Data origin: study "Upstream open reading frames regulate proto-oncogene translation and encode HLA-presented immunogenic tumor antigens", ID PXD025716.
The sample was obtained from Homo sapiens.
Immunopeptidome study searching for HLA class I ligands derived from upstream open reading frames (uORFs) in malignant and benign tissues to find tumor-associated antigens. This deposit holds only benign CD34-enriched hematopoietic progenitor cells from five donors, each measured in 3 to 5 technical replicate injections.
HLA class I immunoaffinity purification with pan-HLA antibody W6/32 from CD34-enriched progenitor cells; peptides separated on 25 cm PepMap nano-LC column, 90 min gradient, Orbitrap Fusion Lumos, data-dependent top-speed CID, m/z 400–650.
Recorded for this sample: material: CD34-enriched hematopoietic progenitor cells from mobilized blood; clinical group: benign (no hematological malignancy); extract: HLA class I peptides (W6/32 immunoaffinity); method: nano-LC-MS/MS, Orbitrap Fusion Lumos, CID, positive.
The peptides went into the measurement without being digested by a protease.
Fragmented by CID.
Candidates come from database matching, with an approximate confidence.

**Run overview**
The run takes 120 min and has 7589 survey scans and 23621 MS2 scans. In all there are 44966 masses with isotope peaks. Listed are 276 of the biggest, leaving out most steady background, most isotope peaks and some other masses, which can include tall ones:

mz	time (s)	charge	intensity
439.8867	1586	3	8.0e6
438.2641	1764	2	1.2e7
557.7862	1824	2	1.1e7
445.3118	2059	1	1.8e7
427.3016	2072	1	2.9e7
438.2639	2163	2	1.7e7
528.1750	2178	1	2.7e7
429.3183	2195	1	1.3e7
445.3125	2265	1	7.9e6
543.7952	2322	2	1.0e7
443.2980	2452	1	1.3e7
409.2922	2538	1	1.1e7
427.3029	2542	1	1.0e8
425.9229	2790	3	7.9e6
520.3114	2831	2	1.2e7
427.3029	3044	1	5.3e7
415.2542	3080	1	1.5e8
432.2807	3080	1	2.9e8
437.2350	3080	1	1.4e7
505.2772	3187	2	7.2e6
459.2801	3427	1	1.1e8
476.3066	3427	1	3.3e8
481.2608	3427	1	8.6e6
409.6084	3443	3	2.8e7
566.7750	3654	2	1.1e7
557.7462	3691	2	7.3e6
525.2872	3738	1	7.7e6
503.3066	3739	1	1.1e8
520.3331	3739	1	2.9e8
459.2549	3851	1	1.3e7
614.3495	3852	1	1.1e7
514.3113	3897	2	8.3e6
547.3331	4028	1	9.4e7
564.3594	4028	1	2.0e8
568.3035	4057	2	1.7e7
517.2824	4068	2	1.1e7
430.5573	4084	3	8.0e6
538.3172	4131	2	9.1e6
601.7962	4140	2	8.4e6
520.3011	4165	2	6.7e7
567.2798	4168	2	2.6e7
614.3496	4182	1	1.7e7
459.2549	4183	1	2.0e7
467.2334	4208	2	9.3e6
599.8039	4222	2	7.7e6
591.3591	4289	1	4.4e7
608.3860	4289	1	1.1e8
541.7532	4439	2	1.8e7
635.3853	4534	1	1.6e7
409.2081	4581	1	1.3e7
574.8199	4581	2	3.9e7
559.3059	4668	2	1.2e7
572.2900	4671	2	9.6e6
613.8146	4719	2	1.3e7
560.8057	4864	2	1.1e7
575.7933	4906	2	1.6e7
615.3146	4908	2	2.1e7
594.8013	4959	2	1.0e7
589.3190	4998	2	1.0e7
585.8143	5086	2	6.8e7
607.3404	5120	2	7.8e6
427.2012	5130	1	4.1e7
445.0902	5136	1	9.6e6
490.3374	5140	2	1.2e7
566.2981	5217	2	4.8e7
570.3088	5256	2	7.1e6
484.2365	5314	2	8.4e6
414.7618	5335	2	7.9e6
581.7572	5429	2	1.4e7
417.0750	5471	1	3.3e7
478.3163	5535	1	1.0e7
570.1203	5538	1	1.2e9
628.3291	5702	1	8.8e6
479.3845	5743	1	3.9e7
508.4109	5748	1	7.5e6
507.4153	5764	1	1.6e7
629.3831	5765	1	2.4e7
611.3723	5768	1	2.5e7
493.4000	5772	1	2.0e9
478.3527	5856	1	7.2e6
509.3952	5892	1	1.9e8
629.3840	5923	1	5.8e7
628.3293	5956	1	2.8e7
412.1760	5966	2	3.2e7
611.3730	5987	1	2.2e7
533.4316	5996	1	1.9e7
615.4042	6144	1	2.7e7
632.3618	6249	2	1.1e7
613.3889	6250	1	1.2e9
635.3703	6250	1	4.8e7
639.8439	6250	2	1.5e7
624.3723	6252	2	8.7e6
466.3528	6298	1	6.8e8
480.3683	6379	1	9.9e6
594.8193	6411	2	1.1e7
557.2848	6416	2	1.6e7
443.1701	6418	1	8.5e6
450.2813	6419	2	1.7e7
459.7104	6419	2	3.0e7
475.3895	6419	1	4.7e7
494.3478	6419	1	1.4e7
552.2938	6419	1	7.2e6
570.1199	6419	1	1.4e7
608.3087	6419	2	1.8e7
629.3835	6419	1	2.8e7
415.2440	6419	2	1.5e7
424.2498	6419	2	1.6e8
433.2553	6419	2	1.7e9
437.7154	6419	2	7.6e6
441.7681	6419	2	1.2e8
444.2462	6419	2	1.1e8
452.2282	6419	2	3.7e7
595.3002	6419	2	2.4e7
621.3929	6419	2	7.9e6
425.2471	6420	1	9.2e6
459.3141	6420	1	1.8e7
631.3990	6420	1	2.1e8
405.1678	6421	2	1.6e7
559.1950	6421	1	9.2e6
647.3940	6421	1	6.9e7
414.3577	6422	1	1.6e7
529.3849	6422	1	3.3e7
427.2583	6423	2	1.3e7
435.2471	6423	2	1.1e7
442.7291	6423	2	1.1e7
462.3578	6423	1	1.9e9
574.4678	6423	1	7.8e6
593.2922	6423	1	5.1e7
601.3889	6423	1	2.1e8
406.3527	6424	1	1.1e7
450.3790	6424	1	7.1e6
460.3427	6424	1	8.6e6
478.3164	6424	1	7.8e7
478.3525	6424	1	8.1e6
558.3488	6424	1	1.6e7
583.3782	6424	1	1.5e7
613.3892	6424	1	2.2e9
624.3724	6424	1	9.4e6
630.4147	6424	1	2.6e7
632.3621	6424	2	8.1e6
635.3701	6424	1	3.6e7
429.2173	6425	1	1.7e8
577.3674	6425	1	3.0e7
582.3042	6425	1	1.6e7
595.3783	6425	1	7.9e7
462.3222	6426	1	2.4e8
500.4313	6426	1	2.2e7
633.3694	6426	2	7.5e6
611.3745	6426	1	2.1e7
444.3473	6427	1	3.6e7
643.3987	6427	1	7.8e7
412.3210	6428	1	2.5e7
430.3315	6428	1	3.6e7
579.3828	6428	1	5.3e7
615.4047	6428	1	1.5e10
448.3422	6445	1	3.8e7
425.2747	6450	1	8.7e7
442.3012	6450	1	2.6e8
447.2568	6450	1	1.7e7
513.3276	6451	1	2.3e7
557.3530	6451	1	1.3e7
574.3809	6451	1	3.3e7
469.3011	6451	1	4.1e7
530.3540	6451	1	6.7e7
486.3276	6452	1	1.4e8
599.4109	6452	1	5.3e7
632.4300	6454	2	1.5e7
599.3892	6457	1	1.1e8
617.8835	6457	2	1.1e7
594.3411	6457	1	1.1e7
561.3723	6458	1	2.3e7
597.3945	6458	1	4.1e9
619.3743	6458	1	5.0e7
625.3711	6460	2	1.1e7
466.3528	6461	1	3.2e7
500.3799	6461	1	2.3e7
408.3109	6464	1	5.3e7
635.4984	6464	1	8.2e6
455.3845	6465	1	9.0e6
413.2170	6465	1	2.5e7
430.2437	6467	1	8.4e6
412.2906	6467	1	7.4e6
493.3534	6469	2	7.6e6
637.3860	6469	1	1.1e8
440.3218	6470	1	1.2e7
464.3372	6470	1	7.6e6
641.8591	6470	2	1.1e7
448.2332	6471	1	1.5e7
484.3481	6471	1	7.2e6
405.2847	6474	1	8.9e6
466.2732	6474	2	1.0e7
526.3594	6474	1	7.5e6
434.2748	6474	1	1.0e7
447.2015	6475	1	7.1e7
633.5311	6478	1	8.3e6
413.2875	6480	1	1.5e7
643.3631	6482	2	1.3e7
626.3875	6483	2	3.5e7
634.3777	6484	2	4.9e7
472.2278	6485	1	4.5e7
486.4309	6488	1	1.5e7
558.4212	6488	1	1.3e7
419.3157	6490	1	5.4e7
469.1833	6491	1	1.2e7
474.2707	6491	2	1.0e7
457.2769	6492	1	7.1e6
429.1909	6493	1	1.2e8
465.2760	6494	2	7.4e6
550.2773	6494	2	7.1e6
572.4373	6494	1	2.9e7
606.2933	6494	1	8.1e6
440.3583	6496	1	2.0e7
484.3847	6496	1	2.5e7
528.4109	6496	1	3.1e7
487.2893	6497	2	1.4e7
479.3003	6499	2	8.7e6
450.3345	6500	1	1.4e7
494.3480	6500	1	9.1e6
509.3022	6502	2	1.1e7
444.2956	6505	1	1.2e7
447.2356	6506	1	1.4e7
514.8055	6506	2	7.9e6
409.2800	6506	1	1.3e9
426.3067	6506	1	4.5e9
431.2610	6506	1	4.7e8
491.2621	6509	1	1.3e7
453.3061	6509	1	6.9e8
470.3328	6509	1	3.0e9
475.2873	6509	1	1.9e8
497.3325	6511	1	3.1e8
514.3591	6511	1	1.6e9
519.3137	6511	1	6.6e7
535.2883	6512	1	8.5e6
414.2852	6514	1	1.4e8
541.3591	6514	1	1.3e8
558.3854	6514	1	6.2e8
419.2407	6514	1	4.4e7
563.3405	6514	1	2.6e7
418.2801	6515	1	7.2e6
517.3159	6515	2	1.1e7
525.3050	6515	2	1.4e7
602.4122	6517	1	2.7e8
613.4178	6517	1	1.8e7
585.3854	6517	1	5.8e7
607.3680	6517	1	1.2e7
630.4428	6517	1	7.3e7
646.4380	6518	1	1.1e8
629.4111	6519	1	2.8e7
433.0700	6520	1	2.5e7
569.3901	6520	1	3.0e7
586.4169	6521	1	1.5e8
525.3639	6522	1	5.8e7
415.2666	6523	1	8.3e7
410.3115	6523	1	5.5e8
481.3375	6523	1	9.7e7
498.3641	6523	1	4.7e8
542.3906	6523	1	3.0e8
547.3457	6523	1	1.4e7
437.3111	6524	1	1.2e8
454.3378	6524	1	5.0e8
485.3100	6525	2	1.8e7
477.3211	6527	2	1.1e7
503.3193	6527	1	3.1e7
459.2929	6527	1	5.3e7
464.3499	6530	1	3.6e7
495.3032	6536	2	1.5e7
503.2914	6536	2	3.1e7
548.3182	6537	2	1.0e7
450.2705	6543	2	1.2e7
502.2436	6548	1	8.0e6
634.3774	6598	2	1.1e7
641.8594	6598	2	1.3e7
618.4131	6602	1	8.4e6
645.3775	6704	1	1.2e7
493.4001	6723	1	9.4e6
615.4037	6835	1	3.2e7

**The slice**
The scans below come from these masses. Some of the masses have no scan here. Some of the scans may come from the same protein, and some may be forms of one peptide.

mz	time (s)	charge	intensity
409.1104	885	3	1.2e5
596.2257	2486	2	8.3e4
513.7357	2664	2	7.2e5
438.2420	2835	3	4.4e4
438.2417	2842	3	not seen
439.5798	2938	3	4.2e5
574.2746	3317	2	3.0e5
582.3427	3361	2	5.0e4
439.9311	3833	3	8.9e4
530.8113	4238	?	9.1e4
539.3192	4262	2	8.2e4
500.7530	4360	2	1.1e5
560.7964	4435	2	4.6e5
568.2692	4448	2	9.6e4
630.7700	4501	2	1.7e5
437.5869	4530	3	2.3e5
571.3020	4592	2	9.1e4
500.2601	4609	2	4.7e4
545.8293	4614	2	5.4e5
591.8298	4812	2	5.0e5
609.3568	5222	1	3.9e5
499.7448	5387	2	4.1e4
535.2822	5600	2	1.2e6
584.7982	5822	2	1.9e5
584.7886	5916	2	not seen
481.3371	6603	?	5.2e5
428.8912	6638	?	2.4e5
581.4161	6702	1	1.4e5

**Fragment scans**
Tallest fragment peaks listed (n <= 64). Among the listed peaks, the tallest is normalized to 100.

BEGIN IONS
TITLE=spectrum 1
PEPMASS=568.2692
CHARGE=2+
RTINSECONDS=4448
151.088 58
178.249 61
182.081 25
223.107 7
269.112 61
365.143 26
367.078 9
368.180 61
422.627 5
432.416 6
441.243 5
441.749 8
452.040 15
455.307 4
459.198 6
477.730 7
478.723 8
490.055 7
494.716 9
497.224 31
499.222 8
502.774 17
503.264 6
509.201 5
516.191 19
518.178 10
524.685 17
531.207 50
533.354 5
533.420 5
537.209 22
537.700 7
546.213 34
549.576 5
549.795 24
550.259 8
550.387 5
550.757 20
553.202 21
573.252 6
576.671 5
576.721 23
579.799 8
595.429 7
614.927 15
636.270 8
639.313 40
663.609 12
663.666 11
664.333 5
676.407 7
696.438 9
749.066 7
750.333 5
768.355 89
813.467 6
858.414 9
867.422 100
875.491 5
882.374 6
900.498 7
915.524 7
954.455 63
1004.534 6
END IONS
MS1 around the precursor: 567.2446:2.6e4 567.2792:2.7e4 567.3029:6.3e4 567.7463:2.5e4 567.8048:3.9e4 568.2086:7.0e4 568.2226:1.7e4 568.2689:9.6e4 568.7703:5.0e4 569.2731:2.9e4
Call: QYYALEVSY
Confidence: firm, 98%
Also possible: nothing close
Protein: COP9 signalosome complex subunit 5 (COPS5, Q92905)
Fragment matches:
b7	867.42
b6	768.36
b8	954.46
y3	368.18
y2	269.11
b5	639.31
y4	497.22
y1	182.08
b4-NH3	509.20

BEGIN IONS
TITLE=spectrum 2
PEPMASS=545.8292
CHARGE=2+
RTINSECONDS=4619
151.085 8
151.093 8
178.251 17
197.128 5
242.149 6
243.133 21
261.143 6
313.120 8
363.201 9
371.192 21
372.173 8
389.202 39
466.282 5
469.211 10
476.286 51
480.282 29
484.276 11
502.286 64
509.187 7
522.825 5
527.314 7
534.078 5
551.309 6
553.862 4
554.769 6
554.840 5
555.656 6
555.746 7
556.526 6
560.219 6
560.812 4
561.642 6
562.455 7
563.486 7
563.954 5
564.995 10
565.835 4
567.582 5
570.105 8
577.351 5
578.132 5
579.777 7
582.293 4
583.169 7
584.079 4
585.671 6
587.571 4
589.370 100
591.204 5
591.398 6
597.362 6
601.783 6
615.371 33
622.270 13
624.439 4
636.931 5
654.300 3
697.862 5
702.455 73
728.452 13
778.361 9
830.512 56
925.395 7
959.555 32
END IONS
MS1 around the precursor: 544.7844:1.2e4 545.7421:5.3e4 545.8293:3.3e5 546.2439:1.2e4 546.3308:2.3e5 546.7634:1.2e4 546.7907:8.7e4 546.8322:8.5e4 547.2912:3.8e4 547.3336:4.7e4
Call: KYALLLQEL
Confidence: fair, 70%
Also possible: FKSLLIQEL - speculative, 30%
Protein: Puratrophin-1 (PLEKHG4, Q58EX7), if the peptide is right
Fragment matches, taking the likeliest candidate:
b5	589.37
b6	702.46
y4	502.29
b7	830.51
b4	476.29
y3	389.20
y5	615.37
b8	959.56
b8^2+	480.28
y3-H2O	371.19
y2-H2O	243.13
y6	728.45
y4-H2O	484.28
b3	363.20
y3-NH3	372.17
internal LQ	242.15
y2	261.14
y5-H2O	597.36

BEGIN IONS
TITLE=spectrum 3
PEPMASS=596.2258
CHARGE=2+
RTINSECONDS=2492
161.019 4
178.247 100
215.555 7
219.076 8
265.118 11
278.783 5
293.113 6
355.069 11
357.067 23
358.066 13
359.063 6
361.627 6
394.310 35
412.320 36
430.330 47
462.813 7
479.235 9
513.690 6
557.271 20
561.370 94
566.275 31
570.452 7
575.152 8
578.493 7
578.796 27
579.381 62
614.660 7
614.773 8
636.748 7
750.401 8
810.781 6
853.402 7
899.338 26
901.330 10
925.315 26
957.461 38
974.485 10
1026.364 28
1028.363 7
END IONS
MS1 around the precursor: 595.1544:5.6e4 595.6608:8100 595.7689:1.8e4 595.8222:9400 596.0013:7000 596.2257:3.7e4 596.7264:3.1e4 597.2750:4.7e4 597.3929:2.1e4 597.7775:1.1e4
Call: EYCIQGDNCF
Confidence: tentative, 60%
Also possible: another sequence or form - tentative, 40%
Protein: Lactoperoxidase (LPO, P22079), if the peptide is right
Fragment matches:
b9	1026.36
y8	899.34
a2	265.12
b2	293.11

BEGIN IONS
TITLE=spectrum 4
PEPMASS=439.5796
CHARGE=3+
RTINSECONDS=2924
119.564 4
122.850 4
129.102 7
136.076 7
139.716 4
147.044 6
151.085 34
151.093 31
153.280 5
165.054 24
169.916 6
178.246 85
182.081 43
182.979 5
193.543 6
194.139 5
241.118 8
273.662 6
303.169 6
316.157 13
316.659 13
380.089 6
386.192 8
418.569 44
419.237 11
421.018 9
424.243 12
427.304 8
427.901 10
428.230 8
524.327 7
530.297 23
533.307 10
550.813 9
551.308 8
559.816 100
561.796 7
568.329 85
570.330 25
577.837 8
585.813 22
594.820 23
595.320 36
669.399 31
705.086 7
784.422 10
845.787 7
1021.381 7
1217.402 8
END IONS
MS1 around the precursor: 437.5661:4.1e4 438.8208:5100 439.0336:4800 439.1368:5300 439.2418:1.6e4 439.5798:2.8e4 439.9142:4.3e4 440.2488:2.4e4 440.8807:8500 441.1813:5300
Call: KEFKDVKLFY
Confidence: firm, 99%
Also possible: nothing close
Protein: DEP domain-containing mTOR-interacting protein (DEPTOR, Q8TB45)
Fragment matches:
b9-NH3^2+	559.82
b9^2+	568.33
y1	182.08
y5	669.40
y4	570.33
y9^2+	594.82
y8^2+	530.30
y9-H2O^2+	585.81
b5-NH3^2+	316.16
y6	784.42
b4	533.31
b2-NH3	241.12
imm(Y)	136.08

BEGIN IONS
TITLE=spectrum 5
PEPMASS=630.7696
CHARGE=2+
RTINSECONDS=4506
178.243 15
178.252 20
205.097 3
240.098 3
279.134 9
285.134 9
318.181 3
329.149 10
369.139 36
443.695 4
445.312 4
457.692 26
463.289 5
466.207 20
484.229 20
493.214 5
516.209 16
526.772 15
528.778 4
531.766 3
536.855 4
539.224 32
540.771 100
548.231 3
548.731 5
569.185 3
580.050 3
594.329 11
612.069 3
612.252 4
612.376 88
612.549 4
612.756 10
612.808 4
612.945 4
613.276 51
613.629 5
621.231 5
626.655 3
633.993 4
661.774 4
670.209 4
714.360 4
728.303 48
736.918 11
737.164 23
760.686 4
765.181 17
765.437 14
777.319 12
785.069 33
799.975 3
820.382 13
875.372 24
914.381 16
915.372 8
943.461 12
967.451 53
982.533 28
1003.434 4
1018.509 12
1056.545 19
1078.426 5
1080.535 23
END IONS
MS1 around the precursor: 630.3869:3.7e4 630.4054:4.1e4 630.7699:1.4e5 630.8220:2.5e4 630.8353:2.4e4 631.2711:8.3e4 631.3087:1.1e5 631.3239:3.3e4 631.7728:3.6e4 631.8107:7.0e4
Call: QEQFDFHYF
Confidence: firm, 99%
Also possible: nothing close
Protein: Multiple C2 and transmembrane domain-containing protein 2 (MCTP2, Q6DN12)
Fragment matches:
y4	613.28
y5	728.30
b3-NH3	369.14
b8-H2O^2+	539.22
b7-H2O^2+	457.69
y6	875.37
y3	466.21
b7-H2O	914.38
b4-NH3	516.21
b6-H2O	777.32
y2	329.15
b8-NH3	1078.43
b8^2+ iso1	548.73
y7-H2O^2+	493.21
y7	1003.43
b8^2+	548.23
b2-H2O	240.10

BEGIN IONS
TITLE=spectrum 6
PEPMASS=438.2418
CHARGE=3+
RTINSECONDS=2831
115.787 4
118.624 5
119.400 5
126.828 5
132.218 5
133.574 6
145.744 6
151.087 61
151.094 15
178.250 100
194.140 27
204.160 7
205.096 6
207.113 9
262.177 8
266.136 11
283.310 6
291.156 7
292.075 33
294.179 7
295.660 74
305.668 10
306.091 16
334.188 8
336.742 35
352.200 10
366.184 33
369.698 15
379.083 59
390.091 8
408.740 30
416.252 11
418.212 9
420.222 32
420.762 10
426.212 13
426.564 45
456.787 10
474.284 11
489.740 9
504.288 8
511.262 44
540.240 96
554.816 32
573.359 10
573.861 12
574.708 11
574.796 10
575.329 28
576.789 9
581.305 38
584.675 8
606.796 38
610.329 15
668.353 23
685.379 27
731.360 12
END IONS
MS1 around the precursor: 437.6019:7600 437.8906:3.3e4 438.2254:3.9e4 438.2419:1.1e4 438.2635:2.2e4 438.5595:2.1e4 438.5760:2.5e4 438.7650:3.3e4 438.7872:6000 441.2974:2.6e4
Call: REPAGVQTLRW
Confidence: firm, 99%
Also possible: nothing close
Protein: Transmembrane channel-like protein 8 (TMC8, Q8IU68)
Fragment matches:
b5	511.26
b8^2+	420.22
b10^2+	554.82
y4	575.33
y5-H2O	685.38
b7^2+	369.70
b6	610.33
y3	474.28
y5^2+	352.20
b6^2+	305.67
y1	205.10

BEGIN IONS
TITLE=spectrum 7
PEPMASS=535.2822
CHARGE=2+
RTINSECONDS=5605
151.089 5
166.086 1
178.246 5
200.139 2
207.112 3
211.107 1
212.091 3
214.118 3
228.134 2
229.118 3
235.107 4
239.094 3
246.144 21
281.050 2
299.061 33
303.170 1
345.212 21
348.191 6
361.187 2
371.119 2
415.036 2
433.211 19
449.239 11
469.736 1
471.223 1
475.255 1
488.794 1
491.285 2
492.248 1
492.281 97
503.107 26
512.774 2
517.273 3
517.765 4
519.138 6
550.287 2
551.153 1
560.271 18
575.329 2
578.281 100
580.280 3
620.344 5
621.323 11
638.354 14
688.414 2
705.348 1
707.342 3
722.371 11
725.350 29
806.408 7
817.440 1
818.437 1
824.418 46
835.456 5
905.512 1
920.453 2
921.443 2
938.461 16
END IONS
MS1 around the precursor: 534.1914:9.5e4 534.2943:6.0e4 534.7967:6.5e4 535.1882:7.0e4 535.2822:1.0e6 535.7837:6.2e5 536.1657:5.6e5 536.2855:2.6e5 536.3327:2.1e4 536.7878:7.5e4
Call: AYLTEFVNL
Confidence: fair, 80%
Also possible: AYITEFVNL - speculative, 20%
Protein: Sodium channel protein type 9 subunit alpha (SCN9A, Q15858) (or a close relative)
Fragment matches, taking the likeliest candidate:
b5	578.28
y4	492.28
b7	824.42
b6	725.35
y2	246.14
y3	345.21
b5-H2O	560.27
b8	938.46
y5	621.32
y6	722.37
b4	449.24
b7-H2O	806.41
b3	348.19
y7	835.46
b2	235.11
y2-NH3	229.12
internal VN	214.12
b6-H2O	707.34
a2	207.11
b8-H2O	920.45
y2-H2O	228.13
internal FVN	361.19
a5	550.29
y4-NH3	475.26
y6-NH3	705.35
y7-H2O	817.44

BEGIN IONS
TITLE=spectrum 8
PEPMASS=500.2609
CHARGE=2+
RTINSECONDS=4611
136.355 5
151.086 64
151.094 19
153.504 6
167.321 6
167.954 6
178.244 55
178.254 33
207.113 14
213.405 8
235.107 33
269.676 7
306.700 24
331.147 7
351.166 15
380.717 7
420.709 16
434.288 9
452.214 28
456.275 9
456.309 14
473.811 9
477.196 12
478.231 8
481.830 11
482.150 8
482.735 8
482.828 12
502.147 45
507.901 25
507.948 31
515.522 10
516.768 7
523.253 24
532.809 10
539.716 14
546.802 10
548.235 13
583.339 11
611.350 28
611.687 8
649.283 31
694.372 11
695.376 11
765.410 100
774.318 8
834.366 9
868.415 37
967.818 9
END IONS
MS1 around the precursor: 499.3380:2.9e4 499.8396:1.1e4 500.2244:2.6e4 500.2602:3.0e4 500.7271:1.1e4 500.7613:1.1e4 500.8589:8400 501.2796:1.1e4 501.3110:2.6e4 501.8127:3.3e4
Call: no peptide assigned

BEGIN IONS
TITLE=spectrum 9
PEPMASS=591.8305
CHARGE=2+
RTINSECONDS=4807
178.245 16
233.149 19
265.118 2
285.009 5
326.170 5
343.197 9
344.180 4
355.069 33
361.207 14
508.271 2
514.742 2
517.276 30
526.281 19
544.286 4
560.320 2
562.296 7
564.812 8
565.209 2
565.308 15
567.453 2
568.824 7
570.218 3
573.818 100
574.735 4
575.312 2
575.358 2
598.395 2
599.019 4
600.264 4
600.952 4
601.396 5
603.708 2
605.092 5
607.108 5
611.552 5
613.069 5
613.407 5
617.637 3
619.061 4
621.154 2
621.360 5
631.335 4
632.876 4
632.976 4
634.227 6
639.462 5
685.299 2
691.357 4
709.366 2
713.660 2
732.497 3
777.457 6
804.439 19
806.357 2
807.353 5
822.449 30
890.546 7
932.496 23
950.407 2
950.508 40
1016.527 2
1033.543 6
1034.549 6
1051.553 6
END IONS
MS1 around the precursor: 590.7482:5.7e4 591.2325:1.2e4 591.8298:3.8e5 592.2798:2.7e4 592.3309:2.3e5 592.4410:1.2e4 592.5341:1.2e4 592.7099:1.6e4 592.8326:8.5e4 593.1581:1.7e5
Call: EYLRFLQTI
Confidence: firm, 99%
Also possible: nothing close
Protein: Inositol 1,4,5-trisphosphate-gated calcium channel ITPR2 (ITPR2, Q14571)
Fragment matches:
b7	950.51
b6	822.45
b8-H2O^2+	517.28
b7-H2O	932.50
y2	233.15
b8^2+	526.28
b6-H2O	804.44
y3	361.21
y3-H2O	343.20
y7	890.55
b4	562.30
b8-H2O iso1	1034.55
y6	777.46
b8	1051.55
b8-H2O	1033.54
y5	621.36
y3-NH3	344.18
b5-H2O	691.36
b4-H2O	544.29
a2	265.12
b5	709.37

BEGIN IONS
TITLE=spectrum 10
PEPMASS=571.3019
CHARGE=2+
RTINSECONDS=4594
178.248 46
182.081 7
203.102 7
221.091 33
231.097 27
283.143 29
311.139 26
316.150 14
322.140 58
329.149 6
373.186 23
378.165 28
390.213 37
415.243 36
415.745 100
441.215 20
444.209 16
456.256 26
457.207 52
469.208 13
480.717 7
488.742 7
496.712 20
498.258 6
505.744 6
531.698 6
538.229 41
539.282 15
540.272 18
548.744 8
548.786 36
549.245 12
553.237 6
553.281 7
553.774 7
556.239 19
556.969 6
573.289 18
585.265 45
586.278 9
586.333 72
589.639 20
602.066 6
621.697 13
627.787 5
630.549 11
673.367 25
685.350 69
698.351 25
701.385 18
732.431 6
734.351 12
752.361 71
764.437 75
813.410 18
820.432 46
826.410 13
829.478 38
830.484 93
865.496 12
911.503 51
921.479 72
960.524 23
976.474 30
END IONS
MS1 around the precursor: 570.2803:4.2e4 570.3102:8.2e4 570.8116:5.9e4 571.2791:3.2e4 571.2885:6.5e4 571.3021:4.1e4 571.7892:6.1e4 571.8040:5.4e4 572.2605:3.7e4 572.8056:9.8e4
Call: TEFPIIKMY
Confidence: firm, 99%
Also possible: nothing close
Protein: Thioredoxin domain-containing protein 16 (TXNDC16, Q9P2K2)
Fragment matches:
y6	764.44
b4-H2O	457.21
y7	911.50
b7	829.48
b7^2+	415.24
b3	378.17
b2	231.10
y7^2+	456.26
b8	960.52
y3	441.22
b6	701.39
a2	203.10
y1	182.08

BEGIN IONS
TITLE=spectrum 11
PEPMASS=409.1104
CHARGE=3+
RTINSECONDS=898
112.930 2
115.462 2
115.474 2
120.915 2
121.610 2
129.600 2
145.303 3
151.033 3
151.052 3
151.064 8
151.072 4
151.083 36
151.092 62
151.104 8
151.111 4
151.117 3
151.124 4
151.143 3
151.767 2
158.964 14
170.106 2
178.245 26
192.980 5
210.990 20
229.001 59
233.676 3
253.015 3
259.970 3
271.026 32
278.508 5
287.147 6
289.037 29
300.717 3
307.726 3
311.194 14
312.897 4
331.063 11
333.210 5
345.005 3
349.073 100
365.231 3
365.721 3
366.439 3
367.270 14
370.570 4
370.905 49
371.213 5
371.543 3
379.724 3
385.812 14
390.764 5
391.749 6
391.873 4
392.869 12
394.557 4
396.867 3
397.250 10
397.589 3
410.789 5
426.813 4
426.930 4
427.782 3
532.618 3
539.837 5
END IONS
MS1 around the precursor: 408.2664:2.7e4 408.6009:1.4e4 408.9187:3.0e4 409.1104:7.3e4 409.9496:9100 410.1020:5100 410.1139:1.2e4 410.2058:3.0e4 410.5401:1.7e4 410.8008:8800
Call: no confident match

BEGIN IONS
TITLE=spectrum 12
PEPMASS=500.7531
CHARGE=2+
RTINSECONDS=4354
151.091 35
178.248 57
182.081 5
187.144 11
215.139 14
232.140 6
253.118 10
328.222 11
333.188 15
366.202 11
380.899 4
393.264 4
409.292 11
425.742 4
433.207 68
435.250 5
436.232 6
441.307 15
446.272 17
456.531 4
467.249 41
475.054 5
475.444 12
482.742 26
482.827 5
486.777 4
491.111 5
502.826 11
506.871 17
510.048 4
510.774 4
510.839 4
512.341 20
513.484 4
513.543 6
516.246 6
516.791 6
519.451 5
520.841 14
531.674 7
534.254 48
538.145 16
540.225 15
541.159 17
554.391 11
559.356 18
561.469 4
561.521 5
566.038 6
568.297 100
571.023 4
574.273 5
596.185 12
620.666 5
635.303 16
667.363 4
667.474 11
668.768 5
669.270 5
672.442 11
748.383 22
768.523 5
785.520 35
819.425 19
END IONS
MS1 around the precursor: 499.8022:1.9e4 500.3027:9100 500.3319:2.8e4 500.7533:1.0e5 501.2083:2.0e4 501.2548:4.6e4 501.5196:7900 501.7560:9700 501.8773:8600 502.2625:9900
Call: GEFVTTIAY
Confidence: firm, 99%
Also possible: nothing close
Protein: SWI/SNF-related matrix-associated actin-dependent regulator of chromatin subfamily B member 1 (SMARCB1, Q12824)
Fragment matches:
y5	568.30
b4	433.21
b5	534.25
y4	467.25
b7	748.38
b8	819.43
b6	635.30
y3	366.20
y2	253.12
b5-H2O	516.25
y1	182.08
y6	667.36
Probable co-eluting peptide: TILIILTGR, charge 2, m/z 500.33; its peaks: b2 215.14, y2 232.14, b3 328.22, y3 333.19, b4 441.31, y4 446.27, b5 554.39, y5 559.36, b6 667.47, y6 672.44, b7 768.52, y7 785.52

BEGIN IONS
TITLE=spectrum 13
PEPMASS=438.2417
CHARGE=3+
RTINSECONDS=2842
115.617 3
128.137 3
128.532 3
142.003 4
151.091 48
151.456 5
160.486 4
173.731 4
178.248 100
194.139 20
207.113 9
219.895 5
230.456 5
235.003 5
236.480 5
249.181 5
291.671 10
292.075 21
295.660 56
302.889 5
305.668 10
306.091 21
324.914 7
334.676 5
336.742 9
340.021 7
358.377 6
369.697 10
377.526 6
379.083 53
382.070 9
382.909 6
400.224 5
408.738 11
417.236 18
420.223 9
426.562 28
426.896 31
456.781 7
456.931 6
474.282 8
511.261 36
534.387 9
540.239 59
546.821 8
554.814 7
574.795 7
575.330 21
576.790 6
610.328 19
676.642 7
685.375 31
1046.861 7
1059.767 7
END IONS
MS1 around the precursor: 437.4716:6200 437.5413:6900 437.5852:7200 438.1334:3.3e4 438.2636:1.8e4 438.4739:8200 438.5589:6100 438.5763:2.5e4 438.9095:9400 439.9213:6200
The same precursor as scan 6 and at about the same time. Shared peaks include scan 6's b5, b6, b6^2+, b7^2+, b8^2+, b10^2+, y3 and y4.
Call: REPAGVQTLRW
Confidence: firm, 99%
Also possible: nothing close
Protein: Transmembrane channel-like protein 8 (TMC8, Q8IU68)
Fragment matches:
b5	511.26
y5-H2O	685.38
y4	575.33
b6	610.33
b7^2+	369.70
b6^2+	305.67
b8^2+	420.22
y3	474.28
b10^2+	554.81

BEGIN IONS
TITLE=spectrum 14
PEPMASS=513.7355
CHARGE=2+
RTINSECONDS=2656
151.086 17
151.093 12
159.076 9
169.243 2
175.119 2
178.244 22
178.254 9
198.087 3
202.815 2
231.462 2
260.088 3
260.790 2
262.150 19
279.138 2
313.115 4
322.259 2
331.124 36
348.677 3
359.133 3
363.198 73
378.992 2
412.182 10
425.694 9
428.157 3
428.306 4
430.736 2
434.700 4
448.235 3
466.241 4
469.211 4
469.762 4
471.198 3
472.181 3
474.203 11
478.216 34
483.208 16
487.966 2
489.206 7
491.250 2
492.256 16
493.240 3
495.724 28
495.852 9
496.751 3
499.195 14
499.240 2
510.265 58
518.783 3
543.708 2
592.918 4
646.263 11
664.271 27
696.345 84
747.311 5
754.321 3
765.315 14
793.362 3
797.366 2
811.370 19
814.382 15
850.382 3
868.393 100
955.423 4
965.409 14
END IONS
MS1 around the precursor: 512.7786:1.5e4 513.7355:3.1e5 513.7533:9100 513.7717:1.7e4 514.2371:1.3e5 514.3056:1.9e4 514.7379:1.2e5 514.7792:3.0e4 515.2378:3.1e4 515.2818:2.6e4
Call: ASGDWFTSR
Confidence: firm, 99%
Also possible: nothing close
Protein: Serine/threonine-protein phosphatase 2A 65 kDa regulatory subunit A beta isoform (PPP2R1B, P30154)
Fragment matches:
y7	868.39
y5	696.35
y3	363.20
y4	510.27
b4	331.12
y8^2+	478.22
b6	664.27
y6	811.37
y2	262.15
y4-H2O	492.26
b7	765.32
b5-H2O	499.20
b6-H2O	646.26
y7-H2O^2+	425.69
b2	159.08
b7-H2O	747.31
b4-H2O	313.12
y8	955.42
y7^2+	434.70
y8-H2O^2+	469.21
y6-H2O	793.36
internal SGD	260.09
y5^2+	348.68
b3-H2O	198.09
y7-H2O	850.38
y4-NH3	493.24
internal GDW	359.13
y1	175.12

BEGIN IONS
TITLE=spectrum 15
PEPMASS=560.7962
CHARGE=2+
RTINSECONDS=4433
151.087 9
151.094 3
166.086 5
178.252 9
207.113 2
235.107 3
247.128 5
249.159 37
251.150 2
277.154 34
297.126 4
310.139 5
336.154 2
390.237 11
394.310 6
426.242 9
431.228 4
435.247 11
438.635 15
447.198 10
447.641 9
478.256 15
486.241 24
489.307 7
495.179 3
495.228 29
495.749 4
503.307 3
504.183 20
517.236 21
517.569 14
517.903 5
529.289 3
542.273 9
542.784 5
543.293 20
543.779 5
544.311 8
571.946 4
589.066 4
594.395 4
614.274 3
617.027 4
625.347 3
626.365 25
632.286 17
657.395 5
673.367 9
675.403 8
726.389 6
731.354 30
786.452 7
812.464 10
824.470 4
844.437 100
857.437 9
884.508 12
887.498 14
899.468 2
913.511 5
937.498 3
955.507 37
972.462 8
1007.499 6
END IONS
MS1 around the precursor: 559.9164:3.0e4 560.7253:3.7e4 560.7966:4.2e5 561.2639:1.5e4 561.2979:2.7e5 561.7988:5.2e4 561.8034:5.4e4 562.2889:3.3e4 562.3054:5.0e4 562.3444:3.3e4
Call: LYIVHPTMF
Confidence: firm, 99%
Also possible: nothing close
Protein: Rho GTPase-activating protein 1 (ARHGAP1, Q07960)
Fragment matches:
y7	844.44
a2	249.16
b8	955.51
b2	277.15
y6	731.35
y4	495.23
b5	626.37
y5	632.29
b8^2+	478.26
b3	390.24
b4	489.31
y8	1007.50
y1	166.09
b7	824.47
y2	297.13
y5-H2O	614.27
b8-H2O	937.50

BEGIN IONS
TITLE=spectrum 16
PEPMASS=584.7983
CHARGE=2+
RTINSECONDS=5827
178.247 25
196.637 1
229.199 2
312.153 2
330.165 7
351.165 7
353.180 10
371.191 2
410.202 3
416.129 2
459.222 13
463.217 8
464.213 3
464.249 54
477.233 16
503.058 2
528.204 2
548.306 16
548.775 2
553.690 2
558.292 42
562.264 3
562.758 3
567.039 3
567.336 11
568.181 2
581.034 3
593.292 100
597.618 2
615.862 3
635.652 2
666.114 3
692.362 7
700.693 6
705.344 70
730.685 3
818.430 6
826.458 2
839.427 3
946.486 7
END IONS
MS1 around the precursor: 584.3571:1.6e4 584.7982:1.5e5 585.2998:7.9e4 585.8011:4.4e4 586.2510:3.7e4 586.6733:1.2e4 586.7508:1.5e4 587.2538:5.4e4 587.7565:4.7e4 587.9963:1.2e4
Call: SEIFVELQGF
Confidence: firm, 99%
Also possible: nothing close
Protein: Translin (TSN, Q15631)
Fragment matches:
y5	593.29
b6	705.34
y4	464.25
b5-H2O	558.29
b4	477.23
b4-H2O	459.22
internal ELQ-H2O	353.18
b8	946.49
b3	330.17
y6	692.36
y3	351.17
b7	818.43
y7	839.43
internal ELQ	371.19
b3-H2O	312.15

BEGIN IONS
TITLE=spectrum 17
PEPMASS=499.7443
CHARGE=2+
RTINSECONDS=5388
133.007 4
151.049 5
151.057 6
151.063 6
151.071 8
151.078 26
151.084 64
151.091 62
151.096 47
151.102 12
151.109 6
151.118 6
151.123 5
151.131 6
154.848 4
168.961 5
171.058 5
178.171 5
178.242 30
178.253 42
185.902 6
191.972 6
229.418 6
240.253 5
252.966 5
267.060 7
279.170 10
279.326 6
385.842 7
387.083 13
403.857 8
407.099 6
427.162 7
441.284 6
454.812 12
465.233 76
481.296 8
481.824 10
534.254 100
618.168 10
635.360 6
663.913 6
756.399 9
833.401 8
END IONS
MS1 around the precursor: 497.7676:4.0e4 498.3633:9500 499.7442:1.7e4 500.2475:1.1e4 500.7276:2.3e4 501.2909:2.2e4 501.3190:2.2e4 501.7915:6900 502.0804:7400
Call: no confident match

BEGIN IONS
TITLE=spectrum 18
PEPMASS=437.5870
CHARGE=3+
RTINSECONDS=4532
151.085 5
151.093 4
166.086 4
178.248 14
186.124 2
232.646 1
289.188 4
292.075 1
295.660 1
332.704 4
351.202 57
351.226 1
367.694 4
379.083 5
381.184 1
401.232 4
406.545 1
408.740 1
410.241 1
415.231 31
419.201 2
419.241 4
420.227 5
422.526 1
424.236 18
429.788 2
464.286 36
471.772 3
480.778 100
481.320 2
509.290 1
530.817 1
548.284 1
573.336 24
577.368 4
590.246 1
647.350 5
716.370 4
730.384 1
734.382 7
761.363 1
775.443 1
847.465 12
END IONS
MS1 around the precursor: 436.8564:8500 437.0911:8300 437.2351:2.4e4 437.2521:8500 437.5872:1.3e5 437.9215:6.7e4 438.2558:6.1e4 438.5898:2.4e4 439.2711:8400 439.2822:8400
Call: RYLDVSILGKF
Confidence: firm, 99%
Also possible: nothing close
Protein: N(6)-adenosine-methyltransferase catalytic subunit METTL3 (METTL3, Q86U44)
Fragment matches:
b8^2+	480.78
y3	351.20
y4	464.29
b7-H2O^2+	415.23
b10^2+	573.34
b7^2+	424.24
b7	847.47
b6	734.38
b5	647.35
y5	577.37
y1	166.09
b6^2+	367.69
y5^2+	289.19
b6-H2O	716.37
y6^2+	332.70
b8-H2O^2+	471.77
internal GK	186.12
b9^2+	509.29
b4	548.28
y4^2+	232.65

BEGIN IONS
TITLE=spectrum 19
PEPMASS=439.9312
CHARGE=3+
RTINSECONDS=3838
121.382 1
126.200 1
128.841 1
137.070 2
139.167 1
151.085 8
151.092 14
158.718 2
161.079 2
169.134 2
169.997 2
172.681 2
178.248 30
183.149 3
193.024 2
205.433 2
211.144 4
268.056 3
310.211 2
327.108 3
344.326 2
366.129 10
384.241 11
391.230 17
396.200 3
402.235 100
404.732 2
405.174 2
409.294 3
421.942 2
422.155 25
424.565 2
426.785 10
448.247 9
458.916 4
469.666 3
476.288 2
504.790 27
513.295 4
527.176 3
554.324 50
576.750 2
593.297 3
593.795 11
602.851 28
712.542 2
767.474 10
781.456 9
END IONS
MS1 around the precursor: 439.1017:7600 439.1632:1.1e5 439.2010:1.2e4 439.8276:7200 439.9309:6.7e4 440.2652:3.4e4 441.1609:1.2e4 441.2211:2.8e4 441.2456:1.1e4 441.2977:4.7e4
Call: LPVLSPPRWPR
Confidence: firm, 99%
Also possible: nothing close
Protein: Transmembrane 9 superfamily member 2 (TM9SF2, Q99805)
Fragment matches:
y10^3+	402.24
y9^2+	554.32
y10^2+	602.85
y8^2+	504.79
y7^2+	448.25
b2	211.14
a2	183.15
y6^2+	404.73
b3	310.21

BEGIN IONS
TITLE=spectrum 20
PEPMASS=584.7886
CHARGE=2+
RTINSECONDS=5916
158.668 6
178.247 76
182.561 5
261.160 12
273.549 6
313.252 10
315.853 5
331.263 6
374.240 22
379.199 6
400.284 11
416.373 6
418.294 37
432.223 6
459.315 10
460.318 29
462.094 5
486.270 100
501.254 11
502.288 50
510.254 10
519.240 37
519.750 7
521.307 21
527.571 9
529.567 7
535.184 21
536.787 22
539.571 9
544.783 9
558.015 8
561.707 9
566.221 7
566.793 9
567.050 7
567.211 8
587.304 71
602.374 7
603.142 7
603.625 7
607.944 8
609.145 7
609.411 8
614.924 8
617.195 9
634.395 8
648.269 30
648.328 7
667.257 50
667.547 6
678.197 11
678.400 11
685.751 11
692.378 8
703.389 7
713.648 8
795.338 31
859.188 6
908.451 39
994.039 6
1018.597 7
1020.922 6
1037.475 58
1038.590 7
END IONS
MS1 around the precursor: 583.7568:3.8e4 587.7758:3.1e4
Call: [Gln->pyro-Glu]-QYMELFNKI
Confidence: good, 95%
Also possible: nothing close
Protein: Mediator of RNA polymerase II transcription subunit 20 (MED20, Q9H944)
Fragment matches:
b8	1037.48
b8^2+	519.24
b6	795.34
b5	648.27
y3	374.24
b4	535.18
y4	521.31
y4^2+	261.16
y5	634.40

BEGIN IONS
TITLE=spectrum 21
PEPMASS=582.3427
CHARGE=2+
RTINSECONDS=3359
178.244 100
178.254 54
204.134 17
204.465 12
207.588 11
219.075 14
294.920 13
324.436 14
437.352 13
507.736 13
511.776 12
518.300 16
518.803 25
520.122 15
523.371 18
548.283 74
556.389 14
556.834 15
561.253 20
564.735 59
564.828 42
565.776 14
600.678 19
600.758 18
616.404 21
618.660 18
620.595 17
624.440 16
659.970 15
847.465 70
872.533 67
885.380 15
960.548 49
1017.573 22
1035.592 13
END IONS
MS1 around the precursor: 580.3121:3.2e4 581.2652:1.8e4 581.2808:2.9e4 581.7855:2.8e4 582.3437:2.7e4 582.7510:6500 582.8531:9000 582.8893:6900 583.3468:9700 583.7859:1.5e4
Against scan 18, the neutral mass is about 147.07 Da lighter. Recurring here: that scan's b4 and b7. Shifted by that mass: scan 18's y3 to 204.13 (y2 here).
Call: RYLDVSILGK
Confidence: good, 90%
Also possible: nothing close
Protein: N(6)-adenosine-methyltransferase catalytic subunit METTL3 (METTL3, Q86U44)
Fragment matches:
b4	548.28
b7	847.47
b8	960.55
b9	1017.57
y6	616.40
y2	204.13

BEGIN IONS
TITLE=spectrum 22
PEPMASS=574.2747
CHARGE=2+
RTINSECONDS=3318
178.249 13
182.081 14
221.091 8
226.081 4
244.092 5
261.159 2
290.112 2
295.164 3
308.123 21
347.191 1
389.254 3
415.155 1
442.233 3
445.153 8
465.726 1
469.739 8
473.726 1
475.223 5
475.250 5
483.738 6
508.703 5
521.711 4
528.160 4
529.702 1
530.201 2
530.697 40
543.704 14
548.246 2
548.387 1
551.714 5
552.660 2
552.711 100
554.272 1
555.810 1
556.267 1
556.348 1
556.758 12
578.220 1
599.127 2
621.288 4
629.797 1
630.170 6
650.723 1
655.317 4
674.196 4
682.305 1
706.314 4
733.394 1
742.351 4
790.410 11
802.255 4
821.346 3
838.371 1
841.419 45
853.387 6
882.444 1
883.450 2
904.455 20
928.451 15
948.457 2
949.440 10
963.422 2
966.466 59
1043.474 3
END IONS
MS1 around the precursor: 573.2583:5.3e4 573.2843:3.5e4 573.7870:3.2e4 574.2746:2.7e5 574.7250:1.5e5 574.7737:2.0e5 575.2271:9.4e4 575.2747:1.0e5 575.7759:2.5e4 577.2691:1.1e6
Call: NENGYKFLY
Confidence: firm, 99%
Also possible: nothing close
Protein: Phosphatidate phosphatase LPIN2 (LPIN2, Q92539)
Fragment matches:
b8	966.47
y7	904.46
y1	182.08
y6	790.41
b8-NH3	949.44
b8^2+	483.74
b7	853.39
b8-NH3^2+	475.22
b2	244.09
b2-H2O	226.08
b6	706.31
y2	295.16
y3	442.23
internal KFL	389.25
b8-H2O	948.46
b5	578.22
y5	733.39
b4	415.16

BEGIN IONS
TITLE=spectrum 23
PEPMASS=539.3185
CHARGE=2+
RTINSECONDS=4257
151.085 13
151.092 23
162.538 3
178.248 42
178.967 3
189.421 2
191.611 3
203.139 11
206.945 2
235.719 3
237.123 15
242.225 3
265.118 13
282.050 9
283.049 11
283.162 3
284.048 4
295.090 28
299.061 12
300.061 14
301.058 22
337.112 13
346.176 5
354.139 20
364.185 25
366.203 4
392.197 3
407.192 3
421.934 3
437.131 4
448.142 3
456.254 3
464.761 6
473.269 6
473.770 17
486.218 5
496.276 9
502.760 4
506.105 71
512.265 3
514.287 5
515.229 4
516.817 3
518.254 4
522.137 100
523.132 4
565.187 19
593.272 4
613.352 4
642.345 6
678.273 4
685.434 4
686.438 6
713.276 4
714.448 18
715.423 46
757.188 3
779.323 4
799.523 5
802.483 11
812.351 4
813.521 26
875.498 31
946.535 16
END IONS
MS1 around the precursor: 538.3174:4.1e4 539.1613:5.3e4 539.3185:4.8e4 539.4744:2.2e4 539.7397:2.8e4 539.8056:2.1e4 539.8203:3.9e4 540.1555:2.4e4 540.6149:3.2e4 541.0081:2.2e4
Call: TYVLRLEAI
Confidence: firm, 99%
Also possible: nothing close
Protein: Transmembrane protein 216 (TMEM216, Q9P0N5)
Fragment matches:
b7	875.50
y7	813.52
b3	364.19
y6	714.45
b8^2+	473.77
b8	946.54
a2	237.12
b2	265.12
y2	203.14
b8-H2O^2+	464.76
b3-H2O	346.18

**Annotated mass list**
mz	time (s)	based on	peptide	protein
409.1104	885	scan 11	no label	-
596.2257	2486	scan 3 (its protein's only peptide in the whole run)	EYCIQGDNCF (uncertain)	LPO, if the peptide is right (rests on one peptide)
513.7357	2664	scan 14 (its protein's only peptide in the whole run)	ASGDWFTSR	PPP2R1B (rests on one peptide)
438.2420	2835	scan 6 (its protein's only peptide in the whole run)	REPAGVQTLRW	TMC8 (rests on one peptide)
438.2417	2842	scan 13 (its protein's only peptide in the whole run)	REPAGVQTLRW	TMC8 (rests on one peptide)
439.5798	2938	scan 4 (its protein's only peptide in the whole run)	KEFKDVKLFY	DEPTOR (rests on one peptide)
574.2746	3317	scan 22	NENGYKFLY	LPIN2
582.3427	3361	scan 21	RYLDVSILGK	METTL3
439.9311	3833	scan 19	LPVLSPPRWPR	TM9SF2
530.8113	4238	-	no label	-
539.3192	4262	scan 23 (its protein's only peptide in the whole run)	TYVLRLEAI	TMEM216 (rests on one peptide)
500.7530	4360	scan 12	GEFVTTIAY	SMARCB1
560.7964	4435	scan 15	LYIVHPTMF	ARHGAP1
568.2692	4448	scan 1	QYYALEVSY	COPS5
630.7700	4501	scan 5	QEQFDFHYF	MCTP2
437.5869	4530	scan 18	RYLDVSILGKF	METTL3
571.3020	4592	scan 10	TEFPIIKMY	TXNDC16
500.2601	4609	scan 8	no label	-
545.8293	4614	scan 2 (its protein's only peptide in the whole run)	KYALLLQEL (uncertain)	PLEKHG4, if the peptide is right (rests on one peptide)
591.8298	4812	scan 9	EYLRFLQTI	ITPR2
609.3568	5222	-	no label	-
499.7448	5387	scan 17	no label	-
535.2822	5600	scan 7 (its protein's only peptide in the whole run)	AYLTEFVNL (I or L uncertain)	SCN9A (or a close relative) (rests on one peptide)
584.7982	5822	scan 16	SEIFVELQGF	TSN
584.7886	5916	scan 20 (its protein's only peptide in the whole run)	[Gln->pyro-Glu]-QYMELFNKI	MED20 (rests on one peptide)
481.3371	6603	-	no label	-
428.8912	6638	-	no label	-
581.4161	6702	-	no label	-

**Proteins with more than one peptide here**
- Scans 18 and 21: 2 peptides of N(6)-adenosine-methyltransferase catalytic subunit METTL3 (METTL3, Q86U44). These scans cover residues 379-389 of its 580 residues.